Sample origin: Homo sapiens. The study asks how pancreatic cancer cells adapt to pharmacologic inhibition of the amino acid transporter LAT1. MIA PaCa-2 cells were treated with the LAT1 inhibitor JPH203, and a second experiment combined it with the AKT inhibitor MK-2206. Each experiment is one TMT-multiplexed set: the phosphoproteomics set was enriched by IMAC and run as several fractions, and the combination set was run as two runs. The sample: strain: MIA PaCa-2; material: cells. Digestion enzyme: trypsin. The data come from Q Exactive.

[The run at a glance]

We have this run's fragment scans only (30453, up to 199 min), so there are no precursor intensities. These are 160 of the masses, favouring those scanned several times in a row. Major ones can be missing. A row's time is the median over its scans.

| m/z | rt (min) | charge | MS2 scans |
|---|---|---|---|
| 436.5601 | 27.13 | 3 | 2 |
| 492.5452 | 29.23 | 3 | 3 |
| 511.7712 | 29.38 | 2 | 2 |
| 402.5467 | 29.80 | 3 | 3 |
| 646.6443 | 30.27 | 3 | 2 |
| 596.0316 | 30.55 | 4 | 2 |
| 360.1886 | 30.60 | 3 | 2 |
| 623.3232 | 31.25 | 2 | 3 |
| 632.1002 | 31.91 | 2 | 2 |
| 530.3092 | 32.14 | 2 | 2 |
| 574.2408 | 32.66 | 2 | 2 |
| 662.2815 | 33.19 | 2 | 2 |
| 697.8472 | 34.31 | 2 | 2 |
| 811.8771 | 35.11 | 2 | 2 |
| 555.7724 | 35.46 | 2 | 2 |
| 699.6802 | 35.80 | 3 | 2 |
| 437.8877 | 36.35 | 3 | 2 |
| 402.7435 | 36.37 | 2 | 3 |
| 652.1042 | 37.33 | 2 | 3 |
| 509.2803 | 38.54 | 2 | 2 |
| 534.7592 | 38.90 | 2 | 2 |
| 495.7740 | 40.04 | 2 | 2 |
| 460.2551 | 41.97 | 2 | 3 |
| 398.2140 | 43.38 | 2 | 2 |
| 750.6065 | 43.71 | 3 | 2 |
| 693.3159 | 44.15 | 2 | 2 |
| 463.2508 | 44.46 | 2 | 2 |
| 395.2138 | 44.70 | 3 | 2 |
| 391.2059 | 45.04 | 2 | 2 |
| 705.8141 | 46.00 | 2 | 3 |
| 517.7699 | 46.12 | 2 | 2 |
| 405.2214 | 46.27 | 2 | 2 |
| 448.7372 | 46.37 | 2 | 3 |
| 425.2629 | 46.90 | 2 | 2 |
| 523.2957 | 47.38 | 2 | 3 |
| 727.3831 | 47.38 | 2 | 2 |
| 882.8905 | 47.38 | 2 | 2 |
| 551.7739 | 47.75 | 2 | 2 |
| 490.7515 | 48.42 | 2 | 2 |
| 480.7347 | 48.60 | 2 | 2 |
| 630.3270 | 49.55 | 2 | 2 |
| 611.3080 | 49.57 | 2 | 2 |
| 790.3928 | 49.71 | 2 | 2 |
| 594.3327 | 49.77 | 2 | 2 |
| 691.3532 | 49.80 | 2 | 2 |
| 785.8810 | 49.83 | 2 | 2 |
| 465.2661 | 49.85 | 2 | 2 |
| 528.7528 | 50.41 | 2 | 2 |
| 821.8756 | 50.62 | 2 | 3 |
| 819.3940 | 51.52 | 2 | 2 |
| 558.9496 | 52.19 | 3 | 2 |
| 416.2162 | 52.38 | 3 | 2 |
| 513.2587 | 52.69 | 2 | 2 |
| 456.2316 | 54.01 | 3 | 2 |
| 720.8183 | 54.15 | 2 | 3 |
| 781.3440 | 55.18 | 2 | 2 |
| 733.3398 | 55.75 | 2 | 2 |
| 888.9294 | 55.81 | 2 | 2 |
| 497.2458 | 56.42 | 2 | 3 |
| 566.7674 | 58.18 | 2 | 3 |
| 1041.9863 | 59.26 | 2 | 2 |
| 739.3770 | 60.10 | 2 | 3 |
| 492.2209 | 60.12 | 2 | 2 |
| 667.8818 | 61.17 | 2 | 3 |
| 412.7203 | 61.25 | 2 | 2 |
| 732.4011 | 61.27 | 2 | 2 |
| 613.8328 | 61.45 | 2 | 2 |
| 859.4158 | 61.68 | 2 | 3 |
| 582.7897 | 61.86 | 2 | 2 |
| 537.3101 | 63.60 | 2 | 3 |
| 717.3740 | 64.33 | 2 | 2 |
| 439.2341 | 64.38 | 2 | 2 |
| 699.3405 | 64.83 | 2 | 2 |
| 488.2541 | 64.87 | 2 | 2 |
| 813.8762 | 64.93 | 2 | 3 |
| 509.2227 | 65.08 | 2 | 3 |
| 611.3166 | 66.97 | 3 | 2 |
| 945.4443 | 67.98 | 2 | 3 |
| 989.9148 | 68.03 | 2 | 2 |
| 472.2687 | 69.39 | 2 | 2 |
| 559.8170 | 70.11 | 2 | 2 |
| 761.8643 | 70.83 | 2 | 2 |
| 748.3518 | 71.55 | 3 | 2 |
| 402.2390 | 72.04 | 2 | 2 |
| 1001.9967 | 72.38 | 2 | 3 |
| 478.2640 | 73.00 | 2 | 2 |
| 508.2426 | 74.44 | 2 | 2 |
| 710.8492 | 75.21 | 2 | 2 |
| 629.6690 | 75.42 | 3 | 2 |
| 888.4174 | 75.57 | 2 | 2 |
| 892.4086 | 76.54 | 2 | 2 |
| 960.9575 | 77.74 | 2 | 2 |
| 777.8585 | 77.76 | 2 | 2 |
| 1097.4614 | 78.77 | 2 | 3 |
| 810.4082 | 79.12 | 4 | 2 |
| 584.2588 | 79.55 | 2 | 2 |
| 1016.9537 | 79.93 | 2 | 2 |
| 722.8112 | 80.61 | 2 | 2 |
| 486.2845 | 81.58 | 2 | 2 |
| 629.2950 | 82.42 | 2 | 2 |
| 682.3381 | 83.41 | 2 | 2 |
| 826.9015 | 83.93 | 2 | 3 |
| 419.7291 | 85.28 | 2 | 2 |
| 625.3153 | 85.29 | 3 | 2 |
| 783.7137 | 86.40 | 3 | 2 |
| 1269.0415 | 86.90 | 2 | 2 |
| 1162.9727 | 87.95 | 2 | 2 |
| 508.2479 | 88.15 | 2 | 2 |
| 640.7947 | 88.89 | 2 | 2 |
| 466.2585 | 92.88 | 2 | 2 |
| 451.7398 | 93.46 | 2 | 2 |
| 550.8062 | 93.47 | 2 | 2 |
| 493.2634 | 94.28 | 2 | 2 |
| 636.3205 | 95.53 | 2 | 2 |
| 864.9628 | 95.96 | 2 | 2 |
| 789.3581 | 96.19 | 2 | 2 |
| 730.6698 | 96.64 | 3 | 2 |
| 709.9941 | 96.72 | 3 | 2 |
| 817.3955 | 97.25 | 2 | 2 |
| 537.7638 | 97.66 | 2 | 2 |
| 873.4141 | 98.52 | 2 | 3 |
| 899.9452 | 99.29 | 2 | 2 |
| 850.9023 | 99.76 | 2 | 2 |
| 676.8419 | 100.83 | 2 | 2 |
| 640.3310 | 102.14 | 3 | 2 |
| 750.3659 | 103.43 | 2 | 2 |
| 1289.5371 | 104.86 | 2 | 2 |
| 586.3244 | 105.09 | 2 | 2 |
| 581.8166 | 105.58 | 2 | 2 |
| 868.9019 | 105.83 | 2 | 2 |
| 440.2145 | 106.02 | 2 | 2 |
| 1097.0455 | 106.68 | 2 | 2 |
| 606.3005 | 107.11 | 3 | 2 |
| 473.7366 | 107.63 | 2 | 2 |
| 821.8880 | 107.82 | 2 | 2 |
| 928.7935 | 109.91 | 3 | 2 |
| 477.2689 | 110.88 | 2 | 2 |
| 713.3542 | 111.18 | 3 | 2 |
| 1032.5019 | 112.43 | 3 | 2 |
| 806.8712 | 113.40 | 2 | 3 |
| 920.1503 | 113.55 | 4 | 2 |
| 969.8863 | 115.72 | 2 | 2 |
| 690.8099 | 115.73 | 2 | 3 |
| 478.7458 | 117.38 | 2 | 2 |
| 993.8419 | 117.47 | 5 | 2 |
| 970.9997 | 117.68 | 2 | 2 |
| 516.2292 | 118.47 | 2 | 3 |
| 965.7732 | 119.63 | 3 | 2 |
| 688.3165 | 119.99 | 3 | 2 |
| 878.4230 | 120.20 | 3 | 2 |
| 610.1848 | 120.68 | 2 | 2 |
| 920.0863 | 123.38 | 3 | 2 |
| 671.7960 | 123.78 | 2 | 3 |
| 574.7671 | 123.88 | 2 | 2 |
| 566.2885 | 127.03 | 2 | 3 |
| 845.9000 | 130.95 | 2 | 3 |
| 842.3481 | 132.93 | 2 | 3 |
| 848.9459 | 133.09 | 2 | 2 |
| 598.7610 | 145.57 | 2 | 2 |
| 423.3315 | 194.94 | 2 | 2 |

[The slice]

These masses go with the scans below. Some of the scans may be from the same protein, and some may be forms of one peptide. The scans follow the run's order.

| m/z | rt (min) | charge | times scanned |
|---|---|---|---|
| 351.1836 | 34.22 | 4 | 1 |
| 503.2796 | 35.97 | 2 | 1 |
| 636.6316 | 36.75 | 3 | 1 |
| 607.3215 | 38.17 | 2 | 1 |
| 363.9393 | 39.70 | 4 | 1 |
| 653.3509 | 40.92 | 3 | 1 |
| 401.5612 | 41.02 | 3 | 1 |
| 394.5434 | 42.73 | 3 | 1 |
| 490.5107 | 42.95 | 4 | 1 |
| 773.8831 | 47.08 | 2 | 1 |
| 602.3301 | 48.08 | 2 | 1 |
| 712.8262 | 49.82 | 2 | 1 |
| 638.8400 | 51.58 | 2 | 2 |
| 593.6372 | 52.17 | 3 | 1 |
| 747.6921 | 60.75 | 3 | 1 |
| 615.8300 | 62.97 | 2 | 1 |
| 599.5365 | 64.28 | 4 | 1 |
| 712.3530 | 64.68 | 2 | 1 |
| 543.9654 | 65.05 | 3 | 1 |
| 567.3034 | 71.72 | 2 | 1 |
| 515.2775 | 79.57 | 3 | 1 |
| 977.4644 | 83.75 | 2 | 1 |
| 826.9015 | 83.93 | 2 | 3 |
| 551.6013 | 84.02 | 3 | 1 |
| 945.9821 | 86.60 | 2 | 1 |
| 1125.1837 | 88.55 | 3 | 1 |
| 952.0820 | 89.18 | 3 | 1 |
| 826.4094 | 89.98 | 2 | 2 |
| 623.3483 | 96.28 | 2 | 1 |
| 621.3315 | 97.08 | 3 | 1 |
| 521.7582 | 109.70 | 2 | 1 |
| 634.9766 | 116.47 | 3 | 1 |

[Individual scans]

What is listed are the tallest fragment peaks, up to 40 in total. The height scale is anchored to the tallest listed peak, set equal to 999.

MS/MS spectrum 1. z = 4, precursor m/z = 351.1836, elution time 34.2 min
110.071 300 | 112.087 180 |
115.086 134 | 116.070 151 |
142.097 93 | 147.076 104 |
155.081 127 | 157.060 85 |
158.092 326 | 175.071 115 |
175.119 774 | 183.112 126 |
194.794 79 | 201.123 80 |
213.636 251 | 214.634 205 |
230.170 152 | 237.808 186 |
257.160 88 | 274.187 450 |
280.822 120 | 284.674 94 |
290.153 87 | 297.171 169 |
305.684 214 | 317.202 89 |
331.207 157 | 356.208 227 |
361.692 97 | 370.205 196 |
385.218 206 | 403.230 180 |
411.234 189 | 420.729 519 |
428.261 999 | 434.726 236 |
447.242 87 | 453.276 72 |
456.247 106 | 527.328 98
Annotated peaks: 175.119 is y1 +R, 274.187 is y2 +V, 403.230 is y3 +E, 317.202 is b1 +(tmt)-S, 305.684 is b3++ +HR, 370.205 is b4++ +E, 434.726 is b5++ +E, 290.153 is b5+++, 158.092 is y1-NH3, 257.160 is y2-NH3, 385.218 is y3-H2O, 297.171 is b3-NH3++, 361.692 is b4-NH3++, 110.071 is immonium H, 112.087 is immonium R-NH3, 230.170 is cleaved tag
Candidate: (tmt)-SHREEMEVR
Estimated probability: 99%
From: Core-binding factor subunit beta (CBFB, Q13951)

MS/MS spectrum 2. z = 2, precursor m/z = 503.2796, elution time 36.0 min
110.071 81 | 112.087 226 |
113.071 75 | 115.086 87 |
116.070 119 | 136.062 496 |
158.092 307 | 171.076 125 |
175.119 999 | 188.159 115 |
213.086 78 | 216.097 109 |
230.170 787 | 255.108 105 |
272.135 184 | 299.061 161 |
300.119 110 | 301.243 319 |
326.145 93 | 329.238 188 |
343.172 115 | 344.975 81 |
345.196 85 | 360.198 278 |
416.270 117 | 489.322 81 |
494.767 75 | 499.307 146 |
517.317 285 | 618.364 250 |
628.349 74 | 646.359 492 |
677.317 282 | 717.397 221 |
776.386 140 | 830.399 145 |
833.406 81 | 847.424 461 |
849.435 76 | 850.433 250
Annotated peaks: 175.119 is y1 +R, 360.198 is y3 +AN, 677.317 is y6 +STE, 329.238 is b1 +(tmt)-V, 416.270 is b2 +S, 517.317 is b3 +T, 646.359 is b4 +E, 717.397 is b5 +A, 158.092 is y1-NH3, 272.135 is y2-NH3, 343.172 is y3-NH3, 499.307 is b3-H2O, 628.349 is b4-H2O, 301.243 is a1, 489.322 is a3, 618.364 is a4, 494.767 is precursor-NH3++, 112.087 is immonium R-NH3, 230.170 is cleaved tag
Candidate: (tmt)-VSTEANR
Estimated probability: 99%
From: Protein XRP2 (RP2, O75695)

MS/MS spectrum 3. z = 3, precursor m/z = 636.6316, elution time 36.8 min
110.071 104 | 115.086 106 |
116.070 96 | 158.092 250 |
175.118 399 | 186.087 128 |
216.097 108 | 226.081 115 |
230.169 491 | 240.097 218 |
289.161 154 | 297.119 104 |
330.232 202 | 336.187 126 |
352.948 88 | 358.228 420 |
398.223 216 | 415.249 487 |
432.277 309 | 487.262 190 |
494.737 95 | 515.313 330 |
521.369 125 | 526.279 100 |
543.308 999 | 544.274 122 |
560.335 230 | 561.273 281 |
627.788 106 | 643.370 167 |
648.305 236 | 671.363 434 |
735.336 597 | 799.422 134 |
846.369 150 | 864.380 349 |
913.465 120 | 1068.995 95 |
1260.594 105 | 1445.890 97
Annotated peaks: 175.118 is y1 +R, 289.161 is y3 +GG, 561.273 is y6 +GSQ, 648.305 is y7 +S, 735.336 is y8 +S, 864.380 is y9 +E, 358.228 is b1 +(tmt)-Q, 415.249 is b2 +G, 543.308 is b3 +Q, 671.363 is b4 +Q, 799.422 is b5 +Q, 913.465 is b6 +N, 158.092 is y1-NH3, 846.369 is y9-H2O, 398.223 is b2-NH3, 526.279 is b3-NH3, 330.232 is a1, 515.313 is a3, 643.370 is a4, 186.087 is int(GQ), 216.097 is int(SQ), 230.169 is cleaved tag
Candidate: (tmt)-QGQQQNMESSGSQGGR
Estimated probability: 99%
From: TATA-binding protein-associated factor 2N (TAF15, Q92804)

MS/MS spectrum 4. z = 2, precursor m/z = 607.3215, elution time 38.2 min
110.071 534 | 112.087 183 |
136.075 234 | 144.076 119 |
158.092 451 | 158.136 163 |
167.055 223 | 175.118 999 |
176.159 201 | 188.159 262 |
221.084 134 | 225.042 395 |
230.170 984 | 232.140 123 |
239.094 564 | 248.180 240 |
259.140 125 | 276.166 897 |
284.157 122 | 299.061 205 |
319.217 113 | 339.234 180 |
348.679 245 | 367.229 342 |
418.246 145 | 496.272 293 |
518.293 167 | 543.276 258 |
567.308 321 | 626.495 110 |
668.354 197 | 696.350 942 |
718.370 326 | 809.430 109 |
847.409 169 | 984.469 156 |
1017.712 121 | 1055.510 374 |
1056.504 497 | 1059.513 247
Annotated peaks: 175.118 is y1 +R, 276.166 is y2 +T, 518.293 is y4 +IE, 718.370 is y6 +AE, 847.409 is y7 +E, 367.229 is b1 +(tmt)-H, 496.272 is b2 +E, 567.308 is b3 +A, 696.350 is b4 +E, 348.679 is b4++, 809.430 is b5 +I, 158.092 is y1-NH3, 259.140 is y2-NH3, 339.234 is a1, 668.354 is a4, 110.071 is immonium H, 112.087 is immonium R-NH3, 230.170 is cleaved tag
Candidate: (tmt)-HEAEIETR
Estimated probability: 99%
From: Helicase SRCAP (SRCAP, Q6ZRS2)

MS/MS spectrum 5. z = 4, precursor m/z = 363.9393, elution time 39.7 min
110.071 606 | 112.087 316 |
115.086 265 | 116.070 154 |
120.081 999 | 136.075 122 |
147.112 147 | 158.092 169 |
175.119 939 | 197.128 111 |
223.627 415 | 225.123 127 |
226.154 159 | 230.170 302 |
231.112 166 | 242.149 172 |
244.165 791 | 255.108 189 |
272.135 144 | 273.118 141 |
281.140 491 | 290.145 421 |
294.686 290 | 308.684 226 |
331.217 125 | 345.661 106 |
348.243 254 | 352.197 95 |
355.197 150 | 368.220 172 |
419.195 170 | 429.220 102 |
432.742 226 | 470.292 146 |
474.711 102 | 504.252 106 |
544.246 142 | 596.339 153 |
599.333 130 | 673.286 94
Annotated peaks: 175.119 is y1 +R, 290.145 is y2 +D, 223.627 is y3++ +R, 281.140 is y4++ +D, 345.661 is y5++ +E, 419.195 is y6++ +F, 331.217 is b1 +(tmt)-T, 244.165 is b2++ +R, 308.684 is b3++ +E, 504.252 is b6++ +FED, 158.092 is y1-NH3, 272.135 is y2-H2O, 273.118 is y2-NH3, 429.220 is y3-NH3, 544.246 is y4-NH3, 673.286 is y5-NH3, 474.711 is y7-H2O++, 470.292 is b2-NH3, 599.333 is b3-NH3, 112.087 is immonium R-NH3, 120.081 is immonium F, 230.170 is cleaved tag
Candidate: (tmt)-TREFEDRDR
Estimated probability: 99%
From: Core-binding factor subunit beta (CBFB, Q13951)

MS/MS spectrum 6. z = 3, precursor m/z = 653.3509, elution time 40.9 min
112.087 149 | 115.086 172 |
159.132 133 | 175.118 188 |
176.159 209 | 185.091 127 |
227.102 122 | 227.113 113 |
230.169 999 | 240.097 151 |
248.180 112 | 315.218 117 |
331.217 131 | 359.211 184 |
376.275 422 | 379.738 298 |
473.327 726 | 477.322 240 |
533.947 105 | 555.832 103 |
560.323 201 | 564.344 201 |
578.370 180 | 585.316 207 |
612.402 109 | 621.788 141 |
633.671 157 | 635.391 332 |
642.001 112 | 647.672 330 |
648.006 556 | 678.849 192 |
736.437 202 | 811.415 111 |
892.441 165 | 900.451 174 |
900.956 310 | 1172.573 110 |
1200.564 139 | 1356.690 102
Annotated peaks: 376.275 is y1 +K(tmt), 473.327 is y2 +P, 315.218 is y3++ +R, 379.738 is y4++ +E, 1356.690 is y9, 678.849 is y9++, 533.947 is y11+++ +SR, 359.211 is b1 +(tmt)-E, 1200.564 is b8, 612.402 is y3-NH3, 585.316 is b3-NH3, 811.415 is b5-NH3, 331.217 is a1, 1172.573 is a8, 647.672 is precursor-NH3+++, 112.087 is immonium R-NH3, 230.169 is cleaved tag, 648.006 is precursor-NH3+++ isotope
Candidate: (tmt)-ESRPENEEERPK(tmt)
Estimated probability: 99%
From: Protein XRP2 (RP2, O75695)

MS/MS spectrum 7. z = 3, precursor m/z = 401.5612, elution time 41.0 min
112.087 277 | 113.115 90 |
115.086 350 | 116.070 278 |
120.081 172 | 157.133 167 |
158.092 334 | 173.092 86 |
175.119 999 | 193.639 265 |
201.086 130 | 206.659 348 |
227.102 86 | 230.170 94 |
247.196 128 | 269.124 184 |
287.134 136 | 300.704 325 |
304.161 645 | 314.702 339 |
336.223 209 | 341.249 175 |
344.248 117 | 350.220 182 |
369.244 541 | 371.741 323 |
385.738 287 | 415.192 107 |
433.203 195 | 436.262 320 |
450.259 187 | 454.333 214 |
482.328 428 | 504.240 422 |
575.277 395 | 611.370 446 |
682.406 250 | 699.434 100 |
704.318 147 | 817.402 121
Annotated peaks: 175.119 is y1 +R, 304.161 is y2 +E, 433.203 is y3 +E, 504.240 is y4 +A, 575.277 is y5 +A, 704.318 is y6 +E, 817.402 is y7 +L, 193.639 is b1++ +(tmt)-R, 314.702 is b3++ +LE, 699.434 is b4 +A, 350.220 is b4++, 385.738 is b5++ +A, 450.259 is b6++ +E, 158.092 is y1-NH3, 287.134 is y2-NH3, 415.192 is y3-H2O, 482.328 is b2-NH3, 611.370 is b3-NH3, 682.406 is b4-NH3, 173.092 is int(EA-CO), 201.086 is int(EA), 112.087 is immonium R-NH3, 230.170 is cleaved tag
Candidate: (tmt)-RLEAAEER
Estimated probability: 99%
From: Stathmin-3 (STMN3, Q9NZ72) (or a close relative)

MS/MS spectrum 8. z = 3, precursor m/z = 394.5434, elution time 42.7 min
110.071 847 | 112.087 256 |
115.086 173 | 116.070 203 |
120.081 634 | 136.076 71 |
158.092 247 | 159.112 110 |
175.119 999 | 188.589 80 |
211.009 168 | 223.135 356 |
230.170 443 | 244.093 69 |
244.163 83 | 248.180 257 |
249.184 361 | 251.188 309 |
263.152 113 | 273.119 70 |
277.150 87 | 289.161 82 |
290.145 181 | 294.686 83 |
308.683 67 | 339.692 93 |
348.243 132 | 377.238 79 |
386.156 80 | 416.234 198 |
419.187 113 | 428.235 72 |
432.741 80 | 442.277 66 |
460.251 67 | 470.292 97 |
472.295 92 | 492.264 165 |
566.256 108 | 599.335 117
Compared with scan 5, the neutral mass is about 271.12 Da lighter. Recurring here: that scan's b2++, b3++, y1 and y2.
Annotated peaks: 175.119 is y1 +R, 290.145 is y2 +D, 419.187 is y3 +E, 566.256 is y4 +F, 244.163 is b2++ +(tmt)-TR, 308.683 is b3++ +E, 158.092 is y1-NH3, 273.119 is y2-NH3, 470.292 is b2-NH3, 599.335 is b3-NH3, 112.087 is immonium R-NH3, 120.081 is immonium F, 230.170 is cleaved tag
Candidate: (tmt)-TREFEDR
Estimated probability: 99%
From: Core-binding factor subunit beta (CBFB, Q13951)

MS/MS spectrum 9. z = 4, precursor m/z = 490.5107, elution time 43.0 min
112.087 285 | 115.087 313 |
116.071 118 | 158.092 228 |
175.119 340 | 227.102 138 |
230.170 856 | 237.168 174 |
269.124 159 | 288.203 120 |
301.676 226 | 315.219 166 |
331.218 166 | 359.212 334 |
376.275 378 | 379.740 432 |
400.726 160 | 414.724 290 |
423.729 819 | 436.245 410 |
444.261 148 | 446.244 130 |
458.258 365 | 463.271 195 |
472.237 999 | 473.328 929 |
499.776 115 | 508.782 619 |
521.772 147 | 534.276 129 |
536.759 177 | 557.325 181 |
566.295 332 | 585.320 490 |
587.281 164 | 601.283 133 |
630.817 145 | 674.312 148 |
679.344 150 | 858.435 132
Relative to scan 6, this peptide measures about 0.98 Da heavier. Shared peaks include that scan's b1, y1, y2, y3++ and y4++. Moved by the same mass, divided by the ion's charge: that scan's y9++ to 679.344, y11+++ to 534.276.
Annotated peaks: 376.275 is y1 +K(tmt), 473.328 is y2 +P, 237.168 is y2++, 315.219 is y3++ +R, 379.740 is y4++ +E, 444.261 is y5++ +E, 508.782 is y6++ +E, 566.295 is y7++ +N(deam), 630.817 is y8++ +E, 679.344 is y9++ +P, 534.276 is y11+++ +SR, 359.212 is b1 +(tmt)-E, 446.244 is b2 +S, 301.676 is b3++ +R, 414.724 is b5++ +PE, 472.237 is b6++ +N(deam), 536.759 is b7++ +E, 601.283 is b8++ +E, 499.776 is y6-H2O++, 585.320 is b3-NH3, 331.218 is a1, 227.102 is int(PE), 112.087 is immonium R-NH3, 230.170 is cleaved tag
Candidate: (tmt)-ESRPEN(deam)EEERPK(tmt)
Estimated probability: 99%
From: Protein XRP2 (RP2, O75695)

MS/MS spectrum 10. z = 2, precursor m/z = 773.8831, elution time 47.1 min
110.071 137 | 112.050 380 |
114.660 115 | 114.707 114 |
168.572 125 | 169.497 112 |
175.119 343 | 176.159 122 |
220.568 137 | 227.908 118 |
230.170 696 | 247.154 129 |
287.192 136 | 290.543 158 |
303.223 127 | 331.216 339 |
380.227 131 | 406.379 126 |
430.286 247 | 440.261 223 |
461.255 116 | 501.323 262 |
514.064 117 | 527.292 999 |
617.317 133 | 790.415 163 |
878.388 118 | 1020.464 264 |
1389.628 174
Annotated peaks: 175.119 is y1 +R, 440.261 is y4 +PPA, 527.292 is y5 +S, 331.216 is b1 +(tmt)-T, 430.286 is b2 +V, 501.323 is b3 +A, 790.415 is b6 +SSD, 1020.464 is b8 +DD, 303.223 is a1, 230.170 is cleaved tag
Candidate: (tmt)-TVASSDDDSPPAR
Estimated probability: 99%
From: B-cell CLL/lymphoma 9 protein (BCL9, O00512)

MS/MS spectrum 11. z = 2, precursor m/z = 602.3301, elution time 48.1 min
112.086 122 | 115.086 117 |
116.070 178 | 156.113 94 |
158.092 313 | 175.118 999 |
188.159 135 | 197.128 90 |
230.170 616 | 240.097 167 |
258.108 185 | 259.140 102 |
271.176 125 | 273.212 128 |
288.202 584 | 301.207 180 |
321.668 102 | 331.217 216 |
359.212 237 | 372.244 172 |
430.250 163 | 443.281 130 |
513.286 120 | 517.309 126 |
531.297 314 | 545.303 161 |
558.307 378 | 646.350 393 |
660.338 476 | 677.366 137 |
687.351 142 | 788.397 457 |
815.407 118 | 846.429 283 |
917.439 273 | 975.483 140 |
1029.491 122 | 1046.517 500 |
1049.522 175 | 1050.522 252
Annotated peaks: 175.118 is y1 +R, 288.202 is y2 +L, 545.303 is y5 +EAG, 646.350 is y6 +T, 846.429 is y8 +AE, 301.207 is b1 +(tmt)-A, 558.307 is b4 +GAE, 788.397 is b6 +TE, 158.092 is y1-NH3, 271.176 is y2-NH3, 273.212 is a1, 240.097 is int(GAE-H2O), 258.108 is int(GAE), 112.086 is immonium R-NH3, 230.170 is cleaved tag
Candidate: (tmt)-AGAETEAGLR
Estimated probability: 90%
From: Envoplakin-like protein (EVPLL, A8MZ36)

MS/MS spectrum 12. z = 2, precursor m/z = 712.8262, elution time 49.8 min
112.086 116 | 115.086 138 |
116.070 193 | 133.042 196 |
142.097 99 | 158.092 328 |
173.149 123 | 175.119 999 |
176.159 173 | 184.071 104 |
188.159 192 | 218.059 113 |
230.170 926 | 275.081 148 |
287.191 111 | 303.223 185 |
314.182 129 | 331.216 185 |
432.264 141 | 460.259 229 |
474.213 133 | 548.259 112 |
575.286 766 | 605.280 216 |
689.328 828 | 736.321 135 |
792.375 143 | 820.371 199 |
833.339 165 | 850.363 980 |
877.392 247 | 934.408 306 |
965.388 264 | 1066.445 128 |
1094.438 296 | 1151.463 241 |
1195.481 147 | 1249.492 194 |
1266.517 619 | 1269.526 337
Annotated peaks: 175.119 is y1 +R, 548.259 is y5, 605.280 is y6 +G, 736.321 is y7 +M, 850.363 is y8 +N, 965.388 is y9 +D, 331.216 is b1 +(tmt)-T, 460.259 is b2 +E, 575.286 is b3 +D, 689.328 is b4 +N, 820.371 is b5 +M, 877.392 is b6 +G, 934.408 is b7 +G, 1094.438 is b8 +C(cam), 1151.463 is b9 +G, 158.092 is y1-NH3, 314.182 is y3-NH3, 474.213 is y4-NH3, 833.339 is y8-NH3, 303.223 is a1, 432.264 is a2, 792.375 is a5, 1066.445 is a8, 218.059 is int(GC(cam)), 275.081 is int(GGC(cam)), 112.086 is immonium R-NH3, 133.042 is immonium C(cam), 230.170 is cleaved tag
Candidate: (tmt)-TEDNMGGC(cam)GVR
Estimated probability: 99%
From: Intracellular hyaluronan-binding protein 4 (HABP4, Q5JVS0)

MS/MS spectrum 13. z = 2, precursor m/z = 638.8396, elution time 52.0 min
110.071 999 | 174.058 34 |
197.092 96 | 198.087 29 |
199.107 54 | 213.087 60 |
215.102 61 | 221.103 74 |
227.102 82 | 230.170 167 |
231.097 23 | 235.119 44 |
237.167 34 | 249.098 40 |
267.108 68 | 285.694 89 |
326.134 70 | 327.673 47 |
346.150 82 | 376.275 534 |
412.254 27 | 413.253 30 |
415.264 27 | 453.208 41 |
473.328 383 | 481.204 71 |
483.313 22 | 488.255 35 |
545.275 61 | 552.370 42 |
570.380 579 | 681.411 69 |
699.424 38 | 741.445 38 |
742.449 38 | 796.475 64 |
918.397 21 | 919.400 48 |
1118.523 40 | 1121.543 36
Annotated peaks: 376.275 is y1 +K(tmt), 473.328 is y2 +P, 570.380 is y3 +P, 699.424 is y4 +E, 796.475 is y5 +P, 215.102 is b2 +(ac)-AT, 481.204 is b4 +EH, 552.370 is y3-H2O, 681.411 is y4-H2O, 197.092 is b2-H2O, 326.134 is b3-H2O, 453.208 is a4, 199.107 is int(PE-CO), 213.087 is int(TE-H2O), 227.102 is int(PE), 231.097 is int(TE), 235.119 is int(HP), 249.098 is int(EH-H2O), 267.108 is int(EH), 110.071 is immonium H, 230.170 is cleaved tag
Candidate: (ac)-ATEHPEPPK(tmt)
Estimated probability: 99%
From: Splicing factor 3B subunit 2 (SF3B2, Q13435)

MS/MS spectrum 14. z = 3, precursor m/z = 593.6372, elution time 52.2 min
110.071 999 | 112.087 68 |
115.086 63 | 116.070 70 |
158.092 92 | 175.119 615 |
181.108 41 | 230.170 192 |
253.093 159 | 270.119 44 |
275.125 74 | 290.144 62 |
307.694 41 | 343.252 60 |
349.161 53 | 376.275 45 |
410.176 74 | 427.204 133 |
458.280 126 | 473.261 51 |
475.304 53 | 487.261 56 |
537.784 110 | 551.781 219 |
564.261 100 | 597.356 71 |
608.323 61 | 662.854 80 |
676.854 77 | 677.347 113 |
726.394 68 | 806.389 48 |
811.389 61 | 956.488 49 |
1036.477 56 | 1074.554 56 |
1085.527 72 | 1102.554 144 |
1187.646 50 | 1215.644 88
Annotated peaks: 175.119 is y1 +R, 290.144 is y2 +D, 427.204 is y3 +H, 564.261 is y4 +H, 677.347 is y5 +L, 806.389 is y6 +E, 1036.477 is y8 +TE, 343.252 is b1 +(tmt)-L, 458.280 is b2 +D, 307.694 is b3++ +R, 487.261 is b6++ +ETE, 1102.554 is b7 +E, 551.781 is b7++, 1215.644 is b8 +L, 608.323 is b8++, 676.854 is b9++ +H, 158.092 is y1-NH3, 410.176 is y3-NH3, 597.356 is b3-NH3, 726.394 is b4-NH3, 956.488 is b6-NH3, 1085.527 is b7-NH3, 1074.554 is a7, 1187.646 is a8, 253.093 is int(HD), 275.125 is int(HH), 110.071 is immonium H, 112.087 is immonium R-NH3, 230.170 is cleaved tag
Candidate: (tmt)-LDRETEELHHDR
Estimated probability: 99%
From: Endothelial differentiation-related factor 1 (EDF1, O60869)

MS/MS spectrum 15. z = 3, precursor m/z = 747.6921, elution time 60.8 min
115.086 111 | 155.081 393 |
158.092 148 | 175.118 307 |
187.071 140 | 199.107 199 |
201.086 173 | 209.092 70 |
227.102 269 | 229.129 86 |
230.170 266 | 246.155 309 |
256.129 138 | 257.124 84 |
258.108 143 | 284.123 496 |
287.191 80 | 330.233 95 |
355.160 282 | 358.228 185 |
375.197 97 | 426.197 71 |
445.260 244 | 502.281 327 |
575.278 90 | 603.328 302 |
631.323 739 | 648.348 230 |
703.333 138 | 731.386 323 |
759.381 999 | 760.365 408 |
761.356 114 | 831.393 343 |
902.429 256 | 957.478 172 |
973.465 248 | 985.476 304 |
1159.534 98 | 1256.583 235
Annotated peaks: 175.118 is y1 +R, 246.155 is y2 +A, 375.197 is y3 +E, 575.278 is y5 +AE, 703.333 is y7 +GA, 831.393 is y9 +AG, 902.429 is y10 +A, 973.465 is y11 +A, 1159.534 is y13 +GE, 1256.583 is y14 +P, 287.191 is b1 +(tmt)-G, 358.228 is b2 +A, 445.260 is b3 +S, 502.281 is b4 +G, 631.323 is b5 +E, 759.381 is b6 +Q, 985.476 is b8 +PE, 158.092 is y1-NH3, 229.129 is y2-NH3, 330.233 is a2, 603.328 is a5, 731.386 is a6, 957.478 is a8, 155.081 is int(PG), 187.071 is int(GE), 199.107 is int(PE-CO), 201.086 is int(EA), 209.092 is int(PE-H2O), 227.102 is int(PE), 257.124 is int(AAGG), 258.108 is int(EQ), 284.123 is int(EPG), 355.160 is int(EQP), 426.197 is int(PGEAA), 230.170 is cleaved tag
Candidate: (tmt)-GASGEQPEPGEAAAGGAAEEAR
Estimated probability: 99%
From: Golgi resident protein GCP60 (ACBD3, Q9H3P7)

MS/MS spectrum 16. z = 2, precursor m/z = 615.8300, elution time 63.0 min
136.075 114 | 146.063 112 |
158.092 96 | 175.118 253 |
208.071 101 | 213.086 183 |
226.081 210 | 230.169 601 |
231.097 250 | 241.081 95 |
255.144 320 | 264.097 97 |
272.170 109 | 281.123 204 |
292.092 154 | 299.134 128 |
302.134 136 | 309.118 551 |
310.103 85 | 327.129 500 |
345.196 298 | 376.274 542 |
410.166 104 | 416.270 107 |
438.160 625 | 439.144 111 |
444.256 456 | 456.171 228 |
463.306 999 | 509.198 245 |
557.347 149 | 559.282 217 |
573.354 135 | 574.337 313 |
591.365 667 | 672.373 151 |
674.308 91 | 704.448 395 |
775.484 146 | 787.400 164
Annotated peaks: -
Candidate: unknown

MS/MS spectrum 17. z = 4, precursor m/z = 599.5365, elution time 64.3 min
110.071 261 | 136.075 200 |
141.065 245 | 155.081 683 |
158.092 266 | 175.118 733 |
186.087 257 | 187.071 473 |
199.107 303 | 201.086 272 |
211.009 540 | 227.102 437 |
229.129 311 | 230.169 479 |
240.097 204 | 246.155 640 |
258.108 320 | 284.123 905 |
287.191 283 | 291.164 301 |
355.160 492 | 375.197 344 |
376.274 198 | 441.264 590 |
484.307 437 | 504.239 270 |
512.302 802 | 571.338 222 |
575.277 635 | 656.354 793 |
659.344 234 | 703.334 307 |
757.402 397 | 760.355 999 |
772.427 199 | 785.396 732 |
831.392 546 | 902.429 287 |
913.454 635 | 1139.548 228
Against scan 15, this peptide measures about 154.06 Da heavier. Recurring here: scan 15's b1, y1, y2, y3, y5, y7, y9 and y10. Shifted by that mass: scan 15's b2 to 512.302 (b4 here), b4 to 656.354 (b6 here), b5 to 785.396 (b7 here), b6 to 913.454 (b8 here), b8 to 1139.548 (b10 here).
Annotated peaks: 175.118 is y1 +R, 246.155 is y2 +A, 375.197 is y3 +E, 504.239 is y4 +E, 575.277 is y5 +A, 703.334 is y7 +GA, 760.355 is y8 +G, 831.392 is y9 +A, 902.429 is y10 +A, 287.191 is b1 +(tmt)-G, 441.264 is b3 +PG, 512.302 is b4 +A, 656.354 is b6 +SG, 785.396 is b7 +E, 913.454 is b8 +Q, 1139.548 is b10 +PE, 158.092 is y1-NH3, 229.129 is y2-NH3, 484.307 is a4, 757.402 is a7, 155.081 is int(PG), 186.087 is int(AGG), 187.071 is int(GE), 199.107 is int(PE-CO), 201.086 is int(EA), 227.102 is int(PE), 240.097 is int(EQ-H2O), 258.108 is int(EQ), 284.123 is int(EPG), 355.160 is int(EQP), 230.169 is cleaved tag
Candidate: (tmt)-GPGASGEQPEPGEAAAGGAAEEAR
Estimated probability: 99%
From: Golgi resident protein GCP60 (ACBD3, Q9H3P7)

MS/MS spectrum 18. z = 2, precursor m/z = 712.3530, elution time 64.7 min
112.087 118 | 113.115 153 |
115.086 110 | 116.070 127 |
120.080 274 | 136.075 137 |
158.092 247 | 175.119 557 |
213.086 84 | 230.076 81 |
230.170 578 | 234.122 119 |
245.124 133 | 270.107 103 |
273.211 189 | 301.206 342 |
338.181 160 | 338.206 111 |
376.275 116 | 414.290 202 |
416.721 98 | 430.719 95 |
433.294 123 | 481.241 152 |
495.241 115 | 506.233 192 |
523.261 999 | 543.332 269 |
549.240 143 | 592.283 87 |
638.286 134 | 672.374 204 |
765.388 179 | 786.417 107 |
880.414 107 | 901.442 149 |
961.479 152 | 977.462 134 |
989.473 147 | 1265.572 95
Annotated peaks: 175.119 is y1 +R, 523.261 is y4 +NFS, 638.286 is y5 +N(deam), 301.206 is b1 +(tmt)-A, 414.290 is b2 +L, 543.332 is b3 +E, 672.374 is b4 +E, 786.417 is b5 +N, 901.442 is b6 +N(deam), 158.092 is y1-NH3, 245.124 is y2-NH3, 506.233 is y4-NH3, 273.211 is a1, 230.076 is int(NN(deam)), 112.087 is immonium R-NH3, 120.080 is immonium F, 230.170 is cleaved tag
Candidate: (tmt)-ALEENN(deam)NFSR
Estimated probability: 99%
From: Stathmin-3 (STMN3, Q9NZ72)

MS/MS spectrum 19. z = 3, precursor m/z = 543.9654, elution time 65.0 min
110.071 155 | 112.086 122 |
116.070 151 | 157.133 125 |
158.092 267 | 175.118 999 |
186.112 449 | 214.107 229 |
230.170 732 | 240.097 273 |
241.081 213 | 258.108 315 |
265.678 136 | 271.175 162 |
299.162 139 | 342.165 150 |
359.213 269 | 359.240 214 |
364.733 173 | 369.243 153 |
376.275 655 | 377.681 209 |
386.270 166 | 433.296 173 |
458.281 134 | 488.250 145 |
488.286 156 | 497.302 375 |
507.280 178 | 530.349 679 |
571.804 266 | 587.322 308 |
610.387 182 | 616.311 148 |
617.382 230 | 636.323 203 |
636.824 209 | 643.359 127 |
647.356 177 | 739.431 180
Annotated peaks: 175.118 is y1 +R, 359.240 is y3 +AL, 488.286 is y4 +E, 386.270 is b1 +(tmt)-R, 507.280 is b6++, 571.804 is b7++ +E, 636.323 is b8++ +E, 158.092 is y1-NH3, 271.175 is y2-NH3, 497.302 is b2-NH3, 610.387 is b3-NH3, 739.431 is b4-NH3, 112.086 is immonium R-NH3, 230.170 is cleaved tag, 636.824 is b8++ isotope
Candidate: (tmt)-RQLEEQEEALR
Estimated probability: 99%
From: Death-inducer obliterator 1 (DIDO1, Q9BTC0)

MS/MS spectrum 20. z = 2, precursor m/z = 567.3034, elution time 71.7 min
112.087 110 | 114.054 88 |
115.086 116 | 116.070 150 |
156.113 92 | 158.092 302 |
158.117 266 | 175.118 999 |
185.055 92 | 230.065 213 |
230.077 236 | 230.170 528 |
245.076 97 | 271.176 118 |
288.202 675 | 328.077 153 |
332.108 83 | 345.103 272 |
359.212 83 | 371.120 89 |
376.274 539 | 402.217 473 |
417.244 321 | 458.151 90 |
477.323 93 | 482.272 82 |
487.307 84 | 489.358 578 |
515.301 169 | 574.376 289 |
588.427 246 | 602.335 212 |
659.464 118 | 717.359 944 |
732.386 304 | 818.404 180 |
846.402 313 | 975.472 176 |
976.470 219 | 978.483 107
Annotated peaks: 175.118 is y1 +R, 288.202 is y2 +L, 417.244 is y3 +E, 732.386 is y6 +LSD, 402.217 is b2 +(tmt)-GD, 515.301 is b3 +L, 602.335 is b4 +S, 717.359 is b5 +D, 846.402 is b6 +E, 158.092 is y1-NH3, 271.176 is y2-NH3, 487.307 is a3, 818.404 is a6, 245.076 is int(DE), 332.108 is int(SDE), 112.087 is immonium R-NH3, 230.170 is cleaved tag
Candidate: (tmt)-GDLSDELR
Estimated probability: 99%
From: Splicing factor 3B subunit 2 (SF3B2, Q13435)

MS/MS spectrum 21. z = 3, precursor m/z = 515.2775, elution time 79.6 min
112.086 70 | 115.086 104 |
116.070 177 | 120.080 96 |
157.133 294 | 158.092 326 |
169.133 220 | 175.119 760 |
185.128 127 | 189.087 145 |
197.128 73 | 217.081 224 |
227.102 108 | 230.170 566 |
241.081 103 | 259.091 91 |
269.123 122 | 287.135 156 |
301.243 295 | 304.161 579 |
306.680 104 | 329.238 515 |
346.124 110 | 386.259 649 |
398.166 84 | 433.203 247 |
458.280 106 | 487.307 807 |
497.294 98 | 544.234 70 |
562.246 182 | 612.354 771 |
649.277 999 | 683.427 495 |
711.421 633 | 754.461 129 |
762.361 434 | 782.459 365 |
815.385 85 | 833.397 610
Annotated peaks: 175.119 is y1 +R, 304.161 is y2 +E, 433.203 is y3 +E, 562.246 is y4 +E, 649.277 is y5 +S, 762.361 is y6 +L, 833.397 is y7 +A, 329.238 is b1 +(tmt)-V, 386.259 is b2 +G, 612.354 is b4 +EP, 711.421 is b5 +V, 782.459 is b6 +A, 158.092 is y1-NH3, 287.135 is y2-NH3, 544.234 is y4-H2O, 815.385 is y7-H2O, 497.294 is b3-H2O, 301.243 is a1, 487.307 is a3, 683.427 is a5, 754.461 is a6, 157.133 is int(AL-CO), 169.133 is int(PV-CO), 185.128 is int(AL), 189.087 is int(SE-CO), 197.128 is int(PV), 217.081 is int(SE), 227.102 is int(EP), 241.081 is int(EE-H2O), 259.091 is int(EE), 346.124 is int(SEE), 112.086 is immonium R-NH3, 230.170 is cleaved tag
Candidate: (tmt)-VGEPVALSEEER
Estimated probability: 98%
From: Splicing factor 3B subunit 2 (SF3B2, Q13435)

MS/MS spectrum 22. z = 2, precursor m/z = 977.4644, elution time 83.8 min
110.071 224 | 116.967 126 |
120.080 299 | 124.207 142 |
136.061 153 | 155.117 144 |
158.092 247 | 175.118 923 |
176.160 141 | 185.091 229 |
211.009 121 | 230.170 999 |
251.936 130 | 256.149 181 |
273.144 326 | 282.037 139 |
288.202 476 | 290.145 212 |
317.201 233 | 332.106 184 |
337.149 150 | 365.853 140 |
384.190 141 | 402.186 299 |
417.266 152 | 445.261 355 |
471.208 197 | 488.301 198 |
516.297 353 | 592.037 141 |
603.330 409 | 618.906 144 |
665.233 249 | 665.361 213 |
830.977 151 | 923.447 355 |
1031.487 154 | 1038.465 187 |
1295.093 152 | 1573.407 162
Annotated peaks: 175.118 is y1 +R, 288.202 is y2 +L, 665.361 is y5 +TFE, 923.447 is y7 +EE, 1038.465 is y8 +D, 317.201 is b1 +(tmt)-S, 445.261 is b2 +Q, 516.297 is b3 +A, 603.330 is b4 +S, 1031.487 is b8, 158.092 is y1-NH3, 417.266 is a2, 488.301 is a3, 185.091 is int(SP), 332.106 is int(SED), 384.190 is int(QASP), 120.080 is immonium F, 230.170 is cleaved tag
Candidate: (tmt)-SQASPSEDEETFELR
Estimated probability: 99%
From: BTB/POZ domain-containing adapter for CUL3-mediated RhoA degradation protein 2 (TNFAIP1, Q13829)

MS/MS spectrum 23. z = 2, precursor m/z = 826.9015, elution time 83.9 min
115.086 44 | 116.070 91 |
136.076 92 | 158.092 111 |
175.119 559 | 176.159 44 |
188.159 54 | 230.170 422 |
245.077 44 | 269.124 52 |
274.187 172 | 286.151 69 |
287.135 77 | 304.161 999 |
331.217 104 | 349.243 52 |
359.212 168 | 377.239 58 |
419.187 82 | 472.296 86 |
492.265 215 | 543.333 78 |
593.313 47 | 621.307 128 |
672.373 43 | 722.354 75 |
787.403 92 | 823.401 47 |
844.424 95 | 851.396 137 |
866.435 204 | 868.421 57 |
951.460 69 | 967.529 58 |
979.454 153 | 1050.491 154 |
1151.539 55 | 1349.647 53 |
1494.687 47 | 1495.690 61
Annotated peaks: 175.119 is y1 +R, 304.161 is y2 +E, 419.187 is y3 +N(deam), 377.239 is b1 +(tmt)-F, 492.265 is b2 +D, 621.307 is b3 +E, 722.354 is b4 +T, 851.396 is b5 +E, 979.454 is b6 +Q, 1050.491 is b7 +A, 1349.647 is b10 +LAN(deam), 158.092 is y1-NH3, 286.151 is y2-H2O, 287.135 is y2-NH3, 349.243 is a1, 593.313 is a3, 823.401 is a5, 951.460 is a6, 245.077 is int(DE), 230.170 is cleaved tag
Candidate: (tmt)-FDETEQALAN(deam)ER
Estimated probability: 99%
From: Probable ATP-dependent RNA helicase DDX46 (DDX46, Q7L014)

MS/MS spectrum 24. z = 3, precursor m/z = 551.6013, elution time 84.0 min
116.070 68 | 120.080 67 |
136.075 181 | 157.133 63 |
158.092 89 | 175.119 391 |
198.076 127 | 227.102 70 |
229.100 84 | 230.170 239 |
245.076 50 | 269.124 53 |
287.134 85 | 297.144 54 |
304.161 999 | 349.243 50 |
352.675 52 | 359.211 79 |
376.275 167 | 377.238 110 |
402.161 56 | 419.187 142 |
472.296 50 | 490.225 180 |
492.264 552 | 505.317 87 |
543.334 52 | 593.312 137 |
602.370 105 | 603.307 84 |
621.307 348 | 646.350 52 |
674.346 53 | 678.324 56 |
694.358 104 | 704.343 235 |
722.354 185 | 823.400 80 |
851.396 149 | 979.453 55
The same neutral mass as scan 23, in a different charge state and at about the same time. Recurring here: scan 23's b2, b3, b4, b5, b6, y1, y2 and y3.
Annotated peaks: 175.119 is y1 +R, 304.161 is y2 +E, 419.187 is y3 +N(deam), 490.225 is y4 +A, 603.307 is y5 +L, 674.346 is y6 +A, 377.238 is b1 +(tmt)-F, 492.264 is b2 +D, 621.307 is b3 +E, 722.354 is b4 +T, 851.396 is b5 +E, 979.453 is b6 +Q, 158.092 is y1-NH3, 287.134 is y2-NH3, 402.161 is y3-NH3, 704.343 is b4-H2O, 349.243 is a1, 593.312 is a3, 694.358 is a4, 823.400 is a5, 245.076 is int(DE), 120.080 is immonium F, 230.170 is cleaved tag
Candidate: (tmt)-FDETEQALAN(deam)ER
Estimated probability: 99%
From: Probable ATP-dependent RNA helicase DDX46 (DDX46, Q7L014)

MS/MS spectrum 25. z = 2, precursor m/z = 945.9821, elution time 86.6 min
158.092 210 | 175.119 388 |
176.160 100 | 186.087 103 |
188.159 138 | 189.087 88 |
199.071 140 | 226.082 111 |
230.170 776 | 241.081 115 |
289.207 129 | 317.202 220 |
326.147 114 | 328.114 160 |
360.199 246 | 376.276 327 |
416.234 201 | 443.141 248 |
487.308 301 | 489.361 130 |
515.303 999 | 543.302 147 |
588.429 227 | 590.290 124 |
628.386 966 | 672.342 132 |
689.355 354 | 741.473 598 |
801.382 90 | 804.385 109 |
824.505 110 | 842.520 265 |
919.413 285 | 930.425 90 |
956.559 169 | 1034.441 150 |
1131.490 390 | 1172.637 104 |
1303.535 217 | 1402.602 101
Annotated peaks: 376.276 is y1 +K(tmt), 489.361 is y2 +L, 588.429 is y3 +V, 317.202 is b1 +(tmt)-S, 543.302 is b3 +PE, 672.342 is b4 +E, 801.382 is b5 +E, 930.425 is b6 +E, 1303.535 is b9 +EED, 1402.602 is b10 +V, 289.207 is a1, 515.303 is a3, 230.170 is cleaved tag
Candidate: (tmt)-SPEEEEEEDVLK(tmt)
Estimated probability: 99%
From: Cell cycle regulator of non-homologous end joining (CYREN, Q9BWK5)

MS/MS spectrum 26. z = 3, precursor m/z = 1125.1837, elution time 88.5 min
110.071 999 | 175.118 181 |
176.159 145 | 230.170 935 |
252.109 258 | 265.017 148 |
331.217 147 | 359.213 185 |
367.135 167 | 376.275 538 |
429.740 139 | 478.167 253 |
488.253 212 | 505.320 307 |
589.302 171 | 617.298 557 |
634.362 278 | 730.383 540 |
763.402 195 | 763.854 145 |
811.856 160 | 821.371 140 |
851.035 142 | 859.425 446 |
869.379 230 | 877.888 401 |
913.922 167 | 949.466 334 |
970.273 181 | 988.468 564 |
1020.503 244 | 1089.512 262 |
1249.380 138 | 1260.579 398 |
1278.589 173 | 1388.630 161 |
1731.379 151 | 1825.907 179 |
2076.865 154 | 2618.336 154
Annotated peaks: 376.275 is y1 +K(tmt), 505.320 is y2 +E, 634.362 is y3 +E, 763.402 is y4 +E, 949.466 is y6 +GE, 1020.503 is y7 +A, 1278.589 is y9 +EE, 359.213 is b1 +(tmt)-E, 488.253 is b2 +E, 617.298 is b3 +E, 730.383 is b4 +L, 859.425 is b5 +E, 988.468 is b6 +E, 1089.512 is b7 +T, 1260.579 is b9 +GN, 1388.630 is b10 +Q, 877.888 is b13++ +HND, 811.856 is b12-NH3++, 869.379 is b13-NH3++, 331.217 is a1, 589.302 is a3, 252.109 is int(HN), 367.135 is int(HND), 110.071 is immonium H, 230.170 is cleaved tag
Candidate: (tmt)-EEELEETGNQHNDVEIEEAGEEEEK(tmt)
Estimated probability: 99%
From: Pinin (PNN, Q9H307)

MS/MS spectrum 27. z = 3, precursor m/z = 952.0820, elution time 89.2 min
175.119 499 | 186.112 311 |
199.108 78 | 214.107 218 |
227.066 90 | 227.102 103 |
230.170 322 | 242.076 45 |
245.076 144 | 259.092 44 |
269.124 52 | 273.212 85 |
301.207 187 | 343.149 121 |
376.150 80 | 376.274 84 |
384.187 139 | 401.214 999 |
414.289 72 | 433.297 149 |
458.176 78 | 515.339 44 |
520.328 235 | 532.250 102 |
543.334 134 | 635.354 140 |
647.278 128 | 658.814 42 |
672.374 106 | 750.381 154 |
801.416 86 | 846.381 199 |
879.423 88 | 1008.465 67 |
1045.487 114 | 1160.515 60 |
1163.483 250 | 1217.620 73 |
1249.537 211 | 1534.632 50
Annotated peaks: 175.119 is y1 +R, 401.214 is y3 +PE, 1163.483 is y9, 301.207 is b1 +(tmt)-A, 414.289 is b2 +L, 543.334 is b3 +E, 672.374 is b4 +E, 801.416 is b5 +E, 1045.487 is b7 +ED, 1160.515 is b8 +D, 658.814 is b9++ +R, 846.381 is b12++ +PYD, 384.187 is y3-NH3, 273.212 is a1, 515.339 is a3, 199.108 is int(PE-CO), 227.066 is int(ED-H2O), 227.102 is int(PE), 245.076 is int(ED), 259.092 is int(EE), 376.150 is int(PYD), 532.250 is int(DRPY), 230.170 is cleaved tag
Candidate: (tmt)-ALEEEEDDRPYDPEEEYDPER
Estimated probability: 99%
From: Death-inducer obliterator 1 (DIDO1, Q9BTC0)

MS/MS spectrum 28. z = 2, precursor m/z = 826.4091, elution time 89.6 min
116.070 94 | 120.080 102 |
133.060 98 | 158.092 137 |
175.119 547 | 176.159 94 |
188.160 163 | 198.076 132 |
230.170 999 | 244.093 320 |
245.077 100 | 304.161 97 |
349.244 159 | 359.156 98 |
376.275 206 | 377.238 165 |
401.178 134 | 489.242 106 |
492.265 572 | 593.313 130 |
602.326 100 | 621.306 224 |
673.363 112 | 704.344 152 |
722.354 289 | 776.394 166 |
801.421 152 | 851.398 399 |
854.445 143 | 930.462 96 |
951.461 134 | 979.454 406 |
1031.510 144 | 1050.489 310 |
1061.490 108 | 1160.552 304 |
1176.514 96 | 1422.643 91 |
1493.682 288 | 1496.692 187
Relative to scan 24, the neutral mass is about 0.98 Da lighter. The peaks in common include that scan's b1, b2, b3, b4, b5, b6, y1 and y2. Shifted by that mass: scan 24's y4 to 489.242, y5 to 602.326, y6 to 673.363.
Annotated peaks: 175.119 is y1 +R, 304.161 is y2 +E, 489.242 is y4 +AN, 602.326 is y5 +L, 673.363 is y6 +A, 801.421 is y7 +Q, 930.462 is y8 +E, 1031.510 is y9 +T, 1160.552 is y10 +E, 377.238 is b1 +(tmt)-F, 492.265 is b2 +D, 621.306 is b3 +E, 722.354 is b4 +T, 851.398 is b5 +E, 979.454 is b6 +Q, 1050.489 is b7 +A, 158.092 is y1-NH3, 401.178 is y3-NH3, 704.344 is b4-H2O, 349.244 is a1, 593.313 is a3, 951.461 is a6, 244.093 is int(NE), 245.077 is int(DE), 359.156 is int(TEQ), 120.080 is immonium F, 230.170 is cleaved tag
Candidate: (tmt)-FDETEQALANER
Estimated probability: 99%
From: Probable ATP-dependent RNA helicase DDX46 (DDX46, Q7L014)

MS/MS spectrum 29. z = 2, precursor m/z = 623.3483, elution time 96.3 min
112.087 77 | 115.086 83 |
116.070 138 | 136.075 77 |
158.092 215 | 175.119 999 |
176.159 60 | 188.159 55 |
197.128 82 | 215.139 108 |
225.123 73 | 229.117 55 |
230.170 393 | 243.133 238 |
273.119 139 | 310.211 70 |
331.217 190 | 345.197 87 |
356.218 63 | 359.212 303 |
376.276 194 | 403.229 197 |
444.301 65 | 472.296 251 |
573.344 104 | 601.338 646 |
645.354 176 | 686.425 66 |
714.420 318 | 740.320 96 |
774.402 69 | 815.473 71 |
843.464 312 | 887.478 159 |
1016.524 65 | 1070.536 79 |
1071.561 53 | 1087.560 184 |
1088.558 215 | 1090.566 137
Annotated peaks: 175.119 is y1 +R, 403.229 is y3 +LD, 645.354 is y5 +LE, 774.402 is y6 +E, 887.478 is y7 +L, 359.212 is b1 +(tmt)-E, 472.296 is b2 +L, 601.338 is b3 +E, 714.420 is b4 +L, 843.464 is b5 +E, 158.092 is y1-NH3, 273.119 is y2-NH3, 331.217 is a1, 444.301 is a2, 573.344 is a3, 686.425 is a4, 815.473 is a5, 215.139 is int(LE-CO), 225.123 is int(LE-H2O), 229.117 is int(LD), 243.133 is int(LE), 356.218 is int(LEL), 112.087 is immonium R-NH3, 230.170 is cleaved tag
Candidate: (tmt)-ELELELDR
Estimated probability: 99%
From: Protein HEXIM1 (HEXIM1, O94992)

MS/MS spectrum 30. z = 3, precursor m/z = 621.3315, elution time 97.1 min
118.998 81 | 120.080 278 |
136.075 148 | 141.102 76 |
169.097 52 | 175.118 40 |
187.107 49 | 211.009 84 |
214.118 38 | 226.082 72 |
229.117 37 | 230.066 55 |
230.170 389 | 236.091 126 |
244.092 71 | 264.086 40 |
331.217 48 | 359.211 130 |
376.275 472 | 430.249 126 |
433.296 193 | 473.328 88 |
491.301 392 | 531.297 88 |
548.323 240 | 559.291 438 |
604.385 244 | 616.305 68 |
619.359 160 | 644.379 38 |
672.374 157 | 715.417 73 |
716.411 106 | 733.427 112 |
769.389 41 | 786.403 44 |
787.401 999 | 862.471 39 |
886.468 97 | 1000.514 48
Annotated peaks: 376.275 is y1 +K(tmt), 491.301 is y2 +D, 604.385 is y3 +L, 733.427 is y4 +E, 862.471 is y5 +E, 359.211 is b1 +(tmt)-E, 430.249 is b2 +A, 559.291 is b3 +E, 672.374 is b4 +L, 787.401 is b5 +D, 886.468 is b6 +V, 1000.514 is b7 +N, 715.417 is y4-H2O, 769.389 is b5-H2O, 331.217 is a1, 531.297 is a3, 644.379 is a4, 214.118 is int(VN), 226.082 is int(NE-H2O), 229.117 is int(LD), 244.092 is int(NE), 230.170 is cleaved tag
Candidate: (tmt)-EAELDVNEELDK(tmt)
Estimated probability: 99%
From: Platelet-activating factor acetylhydrolase IB subunit beta (PAFAH1B1, P43034)

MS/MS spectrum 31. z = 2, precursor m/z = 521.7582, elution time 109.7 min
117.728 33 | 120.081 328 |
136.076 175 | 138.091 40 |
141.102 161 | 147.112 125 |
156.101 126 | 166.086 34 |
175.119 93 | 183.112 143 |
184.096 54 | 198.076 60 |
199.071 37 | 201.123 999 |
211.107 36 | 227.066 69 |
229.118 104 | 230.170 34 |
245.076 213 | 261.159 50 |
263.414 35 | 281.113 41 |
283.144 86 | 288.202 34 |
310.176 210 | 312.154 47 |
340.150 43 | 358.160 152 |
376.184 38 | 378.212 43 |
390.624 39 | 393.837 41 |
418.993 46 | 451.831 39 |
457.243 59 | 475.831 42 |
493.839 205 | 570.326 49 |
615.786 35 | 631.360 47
Annotated peaks: -
Candidate: unknown

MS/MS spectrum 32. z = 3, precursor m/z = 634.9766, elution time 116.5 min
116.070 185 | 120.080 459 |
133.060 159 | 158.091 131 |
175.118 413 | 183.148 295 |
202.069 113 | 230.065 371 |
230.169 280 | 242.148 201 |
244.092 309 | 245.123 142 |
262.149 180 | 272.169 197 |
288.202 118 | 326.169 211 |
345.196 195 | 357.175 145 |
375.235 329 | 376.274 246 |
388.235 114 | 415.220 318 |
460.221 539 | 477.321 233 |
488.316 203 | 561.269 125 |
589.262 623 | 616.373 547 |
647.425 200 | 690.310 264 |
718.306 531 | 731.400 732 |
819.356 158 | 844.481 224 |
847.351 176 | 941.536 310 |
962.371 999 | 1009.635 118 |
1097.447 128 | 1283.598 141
Annotated peaks: 175.118 is y1 +R, 262.149 is y2 +S, 375.235 is y3 +I, 488.316 is y4 +L, 616.373 is y5 +Q, 731.400 is y6 +D, 844.481 is y7 +L, 941.536 is y8 +P, 345.196 is b1 +(tmt)-D, 460.221 is b2 +D, 589.262 is b3 +E, 718.306 is b4 +E, 847.351 is b5 +E, 962.371 is b6 +D, 158.091 is y1-NH3, 245.123 is y2-NH3, 561.269 is a3, 690.310 is a4, 819.356 is a5, 242.148 is int(QL), 244.092 is int(DQ), 326.169 is int(DPL), 357.175 is int(LDQ), 230.169 is cleaved tag
Candidate: (tmt)-DDEEEDPLDQLISR
Estimated probability: 99%
From: Cytochrome c oxidase assembly factor 4 homolog, mitochondrial (COA4, Q9NYJ1)

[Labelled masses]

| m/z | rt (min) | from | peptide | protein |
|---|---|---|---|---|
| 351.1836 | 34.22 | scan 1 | (tmt)-SHREEMEVR | CBFB |
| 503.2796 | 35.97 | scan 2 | (tmt)-VSTEANR | RP2 |
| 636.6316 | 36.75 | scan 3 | (tmt)-QGQQQNMESSGSQGGR | TAF15 |
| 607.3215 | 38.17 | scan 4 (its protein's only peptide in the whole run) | (tmt)-HEAEIETR | SRCAP (rests on one peptide) |
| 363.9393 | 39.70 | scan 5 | (tmt)-TREFEDRDR | CBFB |
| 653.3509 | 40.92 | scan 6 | (tmt)-ESRPENEEERPK(tmt) | RP2 |
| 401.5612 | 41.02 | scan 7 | (tmt)-RLEAAEER | STMN3 (or a close relative) |
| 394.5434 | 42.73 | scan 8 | (tmt)-TREFEDR | CBFB |
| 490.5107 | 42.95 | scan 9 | (tmt)-ESRPEN(deam)EEERPK(tmt) | RP2 |
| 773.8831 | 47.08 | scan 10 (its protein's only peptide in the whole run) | (tmt)-TVASSDDDSPPAR | BCL9 (rests on one peptide) |
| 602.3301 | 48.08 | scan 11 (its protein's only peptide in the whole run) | (tmt)-AGAETEAGLR | EVPLL (rests on one peptide) |
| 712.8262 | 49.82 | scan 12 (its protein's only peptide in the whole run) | (tmt)-TEDNMGGC(cam)GVR | HABP4 (rests on one peptide) |
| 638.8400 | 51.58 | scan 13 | (ac)-ATEHPEPPK(tmt) | SF3B2 |
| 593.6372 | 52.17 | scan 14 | (tmt)-LDRETEELHHDR | EDF1 |
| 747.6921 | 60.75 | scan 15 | (tmt)-GASGEQPEPGEAAAGGAAEEAR | ACBD3 |
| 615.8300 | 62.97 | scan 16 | no label | - |
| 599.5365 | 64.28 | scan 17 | (tmt)-GPGASGEQPEPGEAAAGGAAEEAR | ACBD3 |
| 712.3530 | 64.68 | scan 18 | (tmt)-ALEENN(deam)NFSR | STMN3 |
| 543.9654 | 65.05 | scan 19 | (tmt)-RQLEEQEEALR | DIDO1 |
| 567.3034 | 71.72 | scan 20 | (tmt)-GDLSDELR | SF3B2 |
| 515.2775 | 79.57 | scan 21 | (tmt)-VGEPVALSEEER | SF3B2 |
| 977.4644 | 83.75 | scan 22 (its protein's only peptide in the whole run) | (tmt)-SQASPSEDEETFELR | TNFAIP1 (rests on one peptide) |
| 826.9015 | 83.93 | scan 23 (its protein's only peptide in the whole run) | (tmt)-FDETEQALAN(deam)ER | DDX46 (rests on one peptide) |
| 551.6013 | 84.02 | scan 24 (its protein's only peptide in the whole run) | (tmt)-FDETEQALAN(deam)ER | DDX46 (rests on one peptide) |
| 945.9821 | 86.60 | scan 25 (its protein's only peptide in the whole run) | (tmt)-SPEEEEEEDVLK(tmt) | CYREN (rests on one peptide) |
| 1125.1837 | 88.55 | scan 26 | (tmt)-EEELEETGNQHNDVEIEEAGEEEEK(tmt) | PNN |
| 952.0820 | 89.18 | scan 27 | (tmt)-ALEEEEDDRPYDPEEEYDPER | DIDO1 |
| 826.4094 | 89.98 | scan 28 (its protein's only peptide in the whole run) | (tmt)-FDETEQALANER | DDX46 (rests on one peptide) |
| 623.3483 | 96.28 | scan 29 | (tmt)-ELELELDR | HEXIM1 |
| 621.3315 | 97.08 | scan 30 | (tmt)-EAELDVNEELDK(tmt) | PAFAH1B1 |
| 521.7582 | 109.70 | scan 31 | no label | - |
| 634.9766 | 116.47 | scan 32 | (tmt)-DDEEEDPLDQLISR | COA4 |

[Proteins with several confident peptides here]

- Scans 1, 5 and 8: 3 peptides of Core-binding factor subunit beta (CBFB, Q13951). These scans cover residues 150-167 of its 182 residues.
- Scans 2, 6 and 9: 2 peptides of Protein XRP2 (RP2, O75695). These scans cover residues 14-25 and 212-218 of its 350 residues.
- Scans 7 and 18: 2 peptides of Stathmin-3 (STMN3, Q9NZ72). These scans cover residues 88-95 and 121-130 of its 180 residues. 1 of the peptides could also come from a close relative.
- Scans 13, 20 and 21: 3 peptides of Splicing factor 3B subunit 2 (SF3B2, Q13435). These scans cover residues 2-10, 135-146 and 607-614 of its 895 residues.
- Scans 15 and 17: 2 peptides of Golgi resident protein GCP60 (ACBD3, Q9H3P7). These scans cover residues 50-73 of its 528 residues.
- Scans 19 and 27: 2 peptides of Death-inducer obliterator 1 (DIDO1, Q9BTC0). These scans cover residues 1375-1395 and 1491-1501 of its 2240 residues.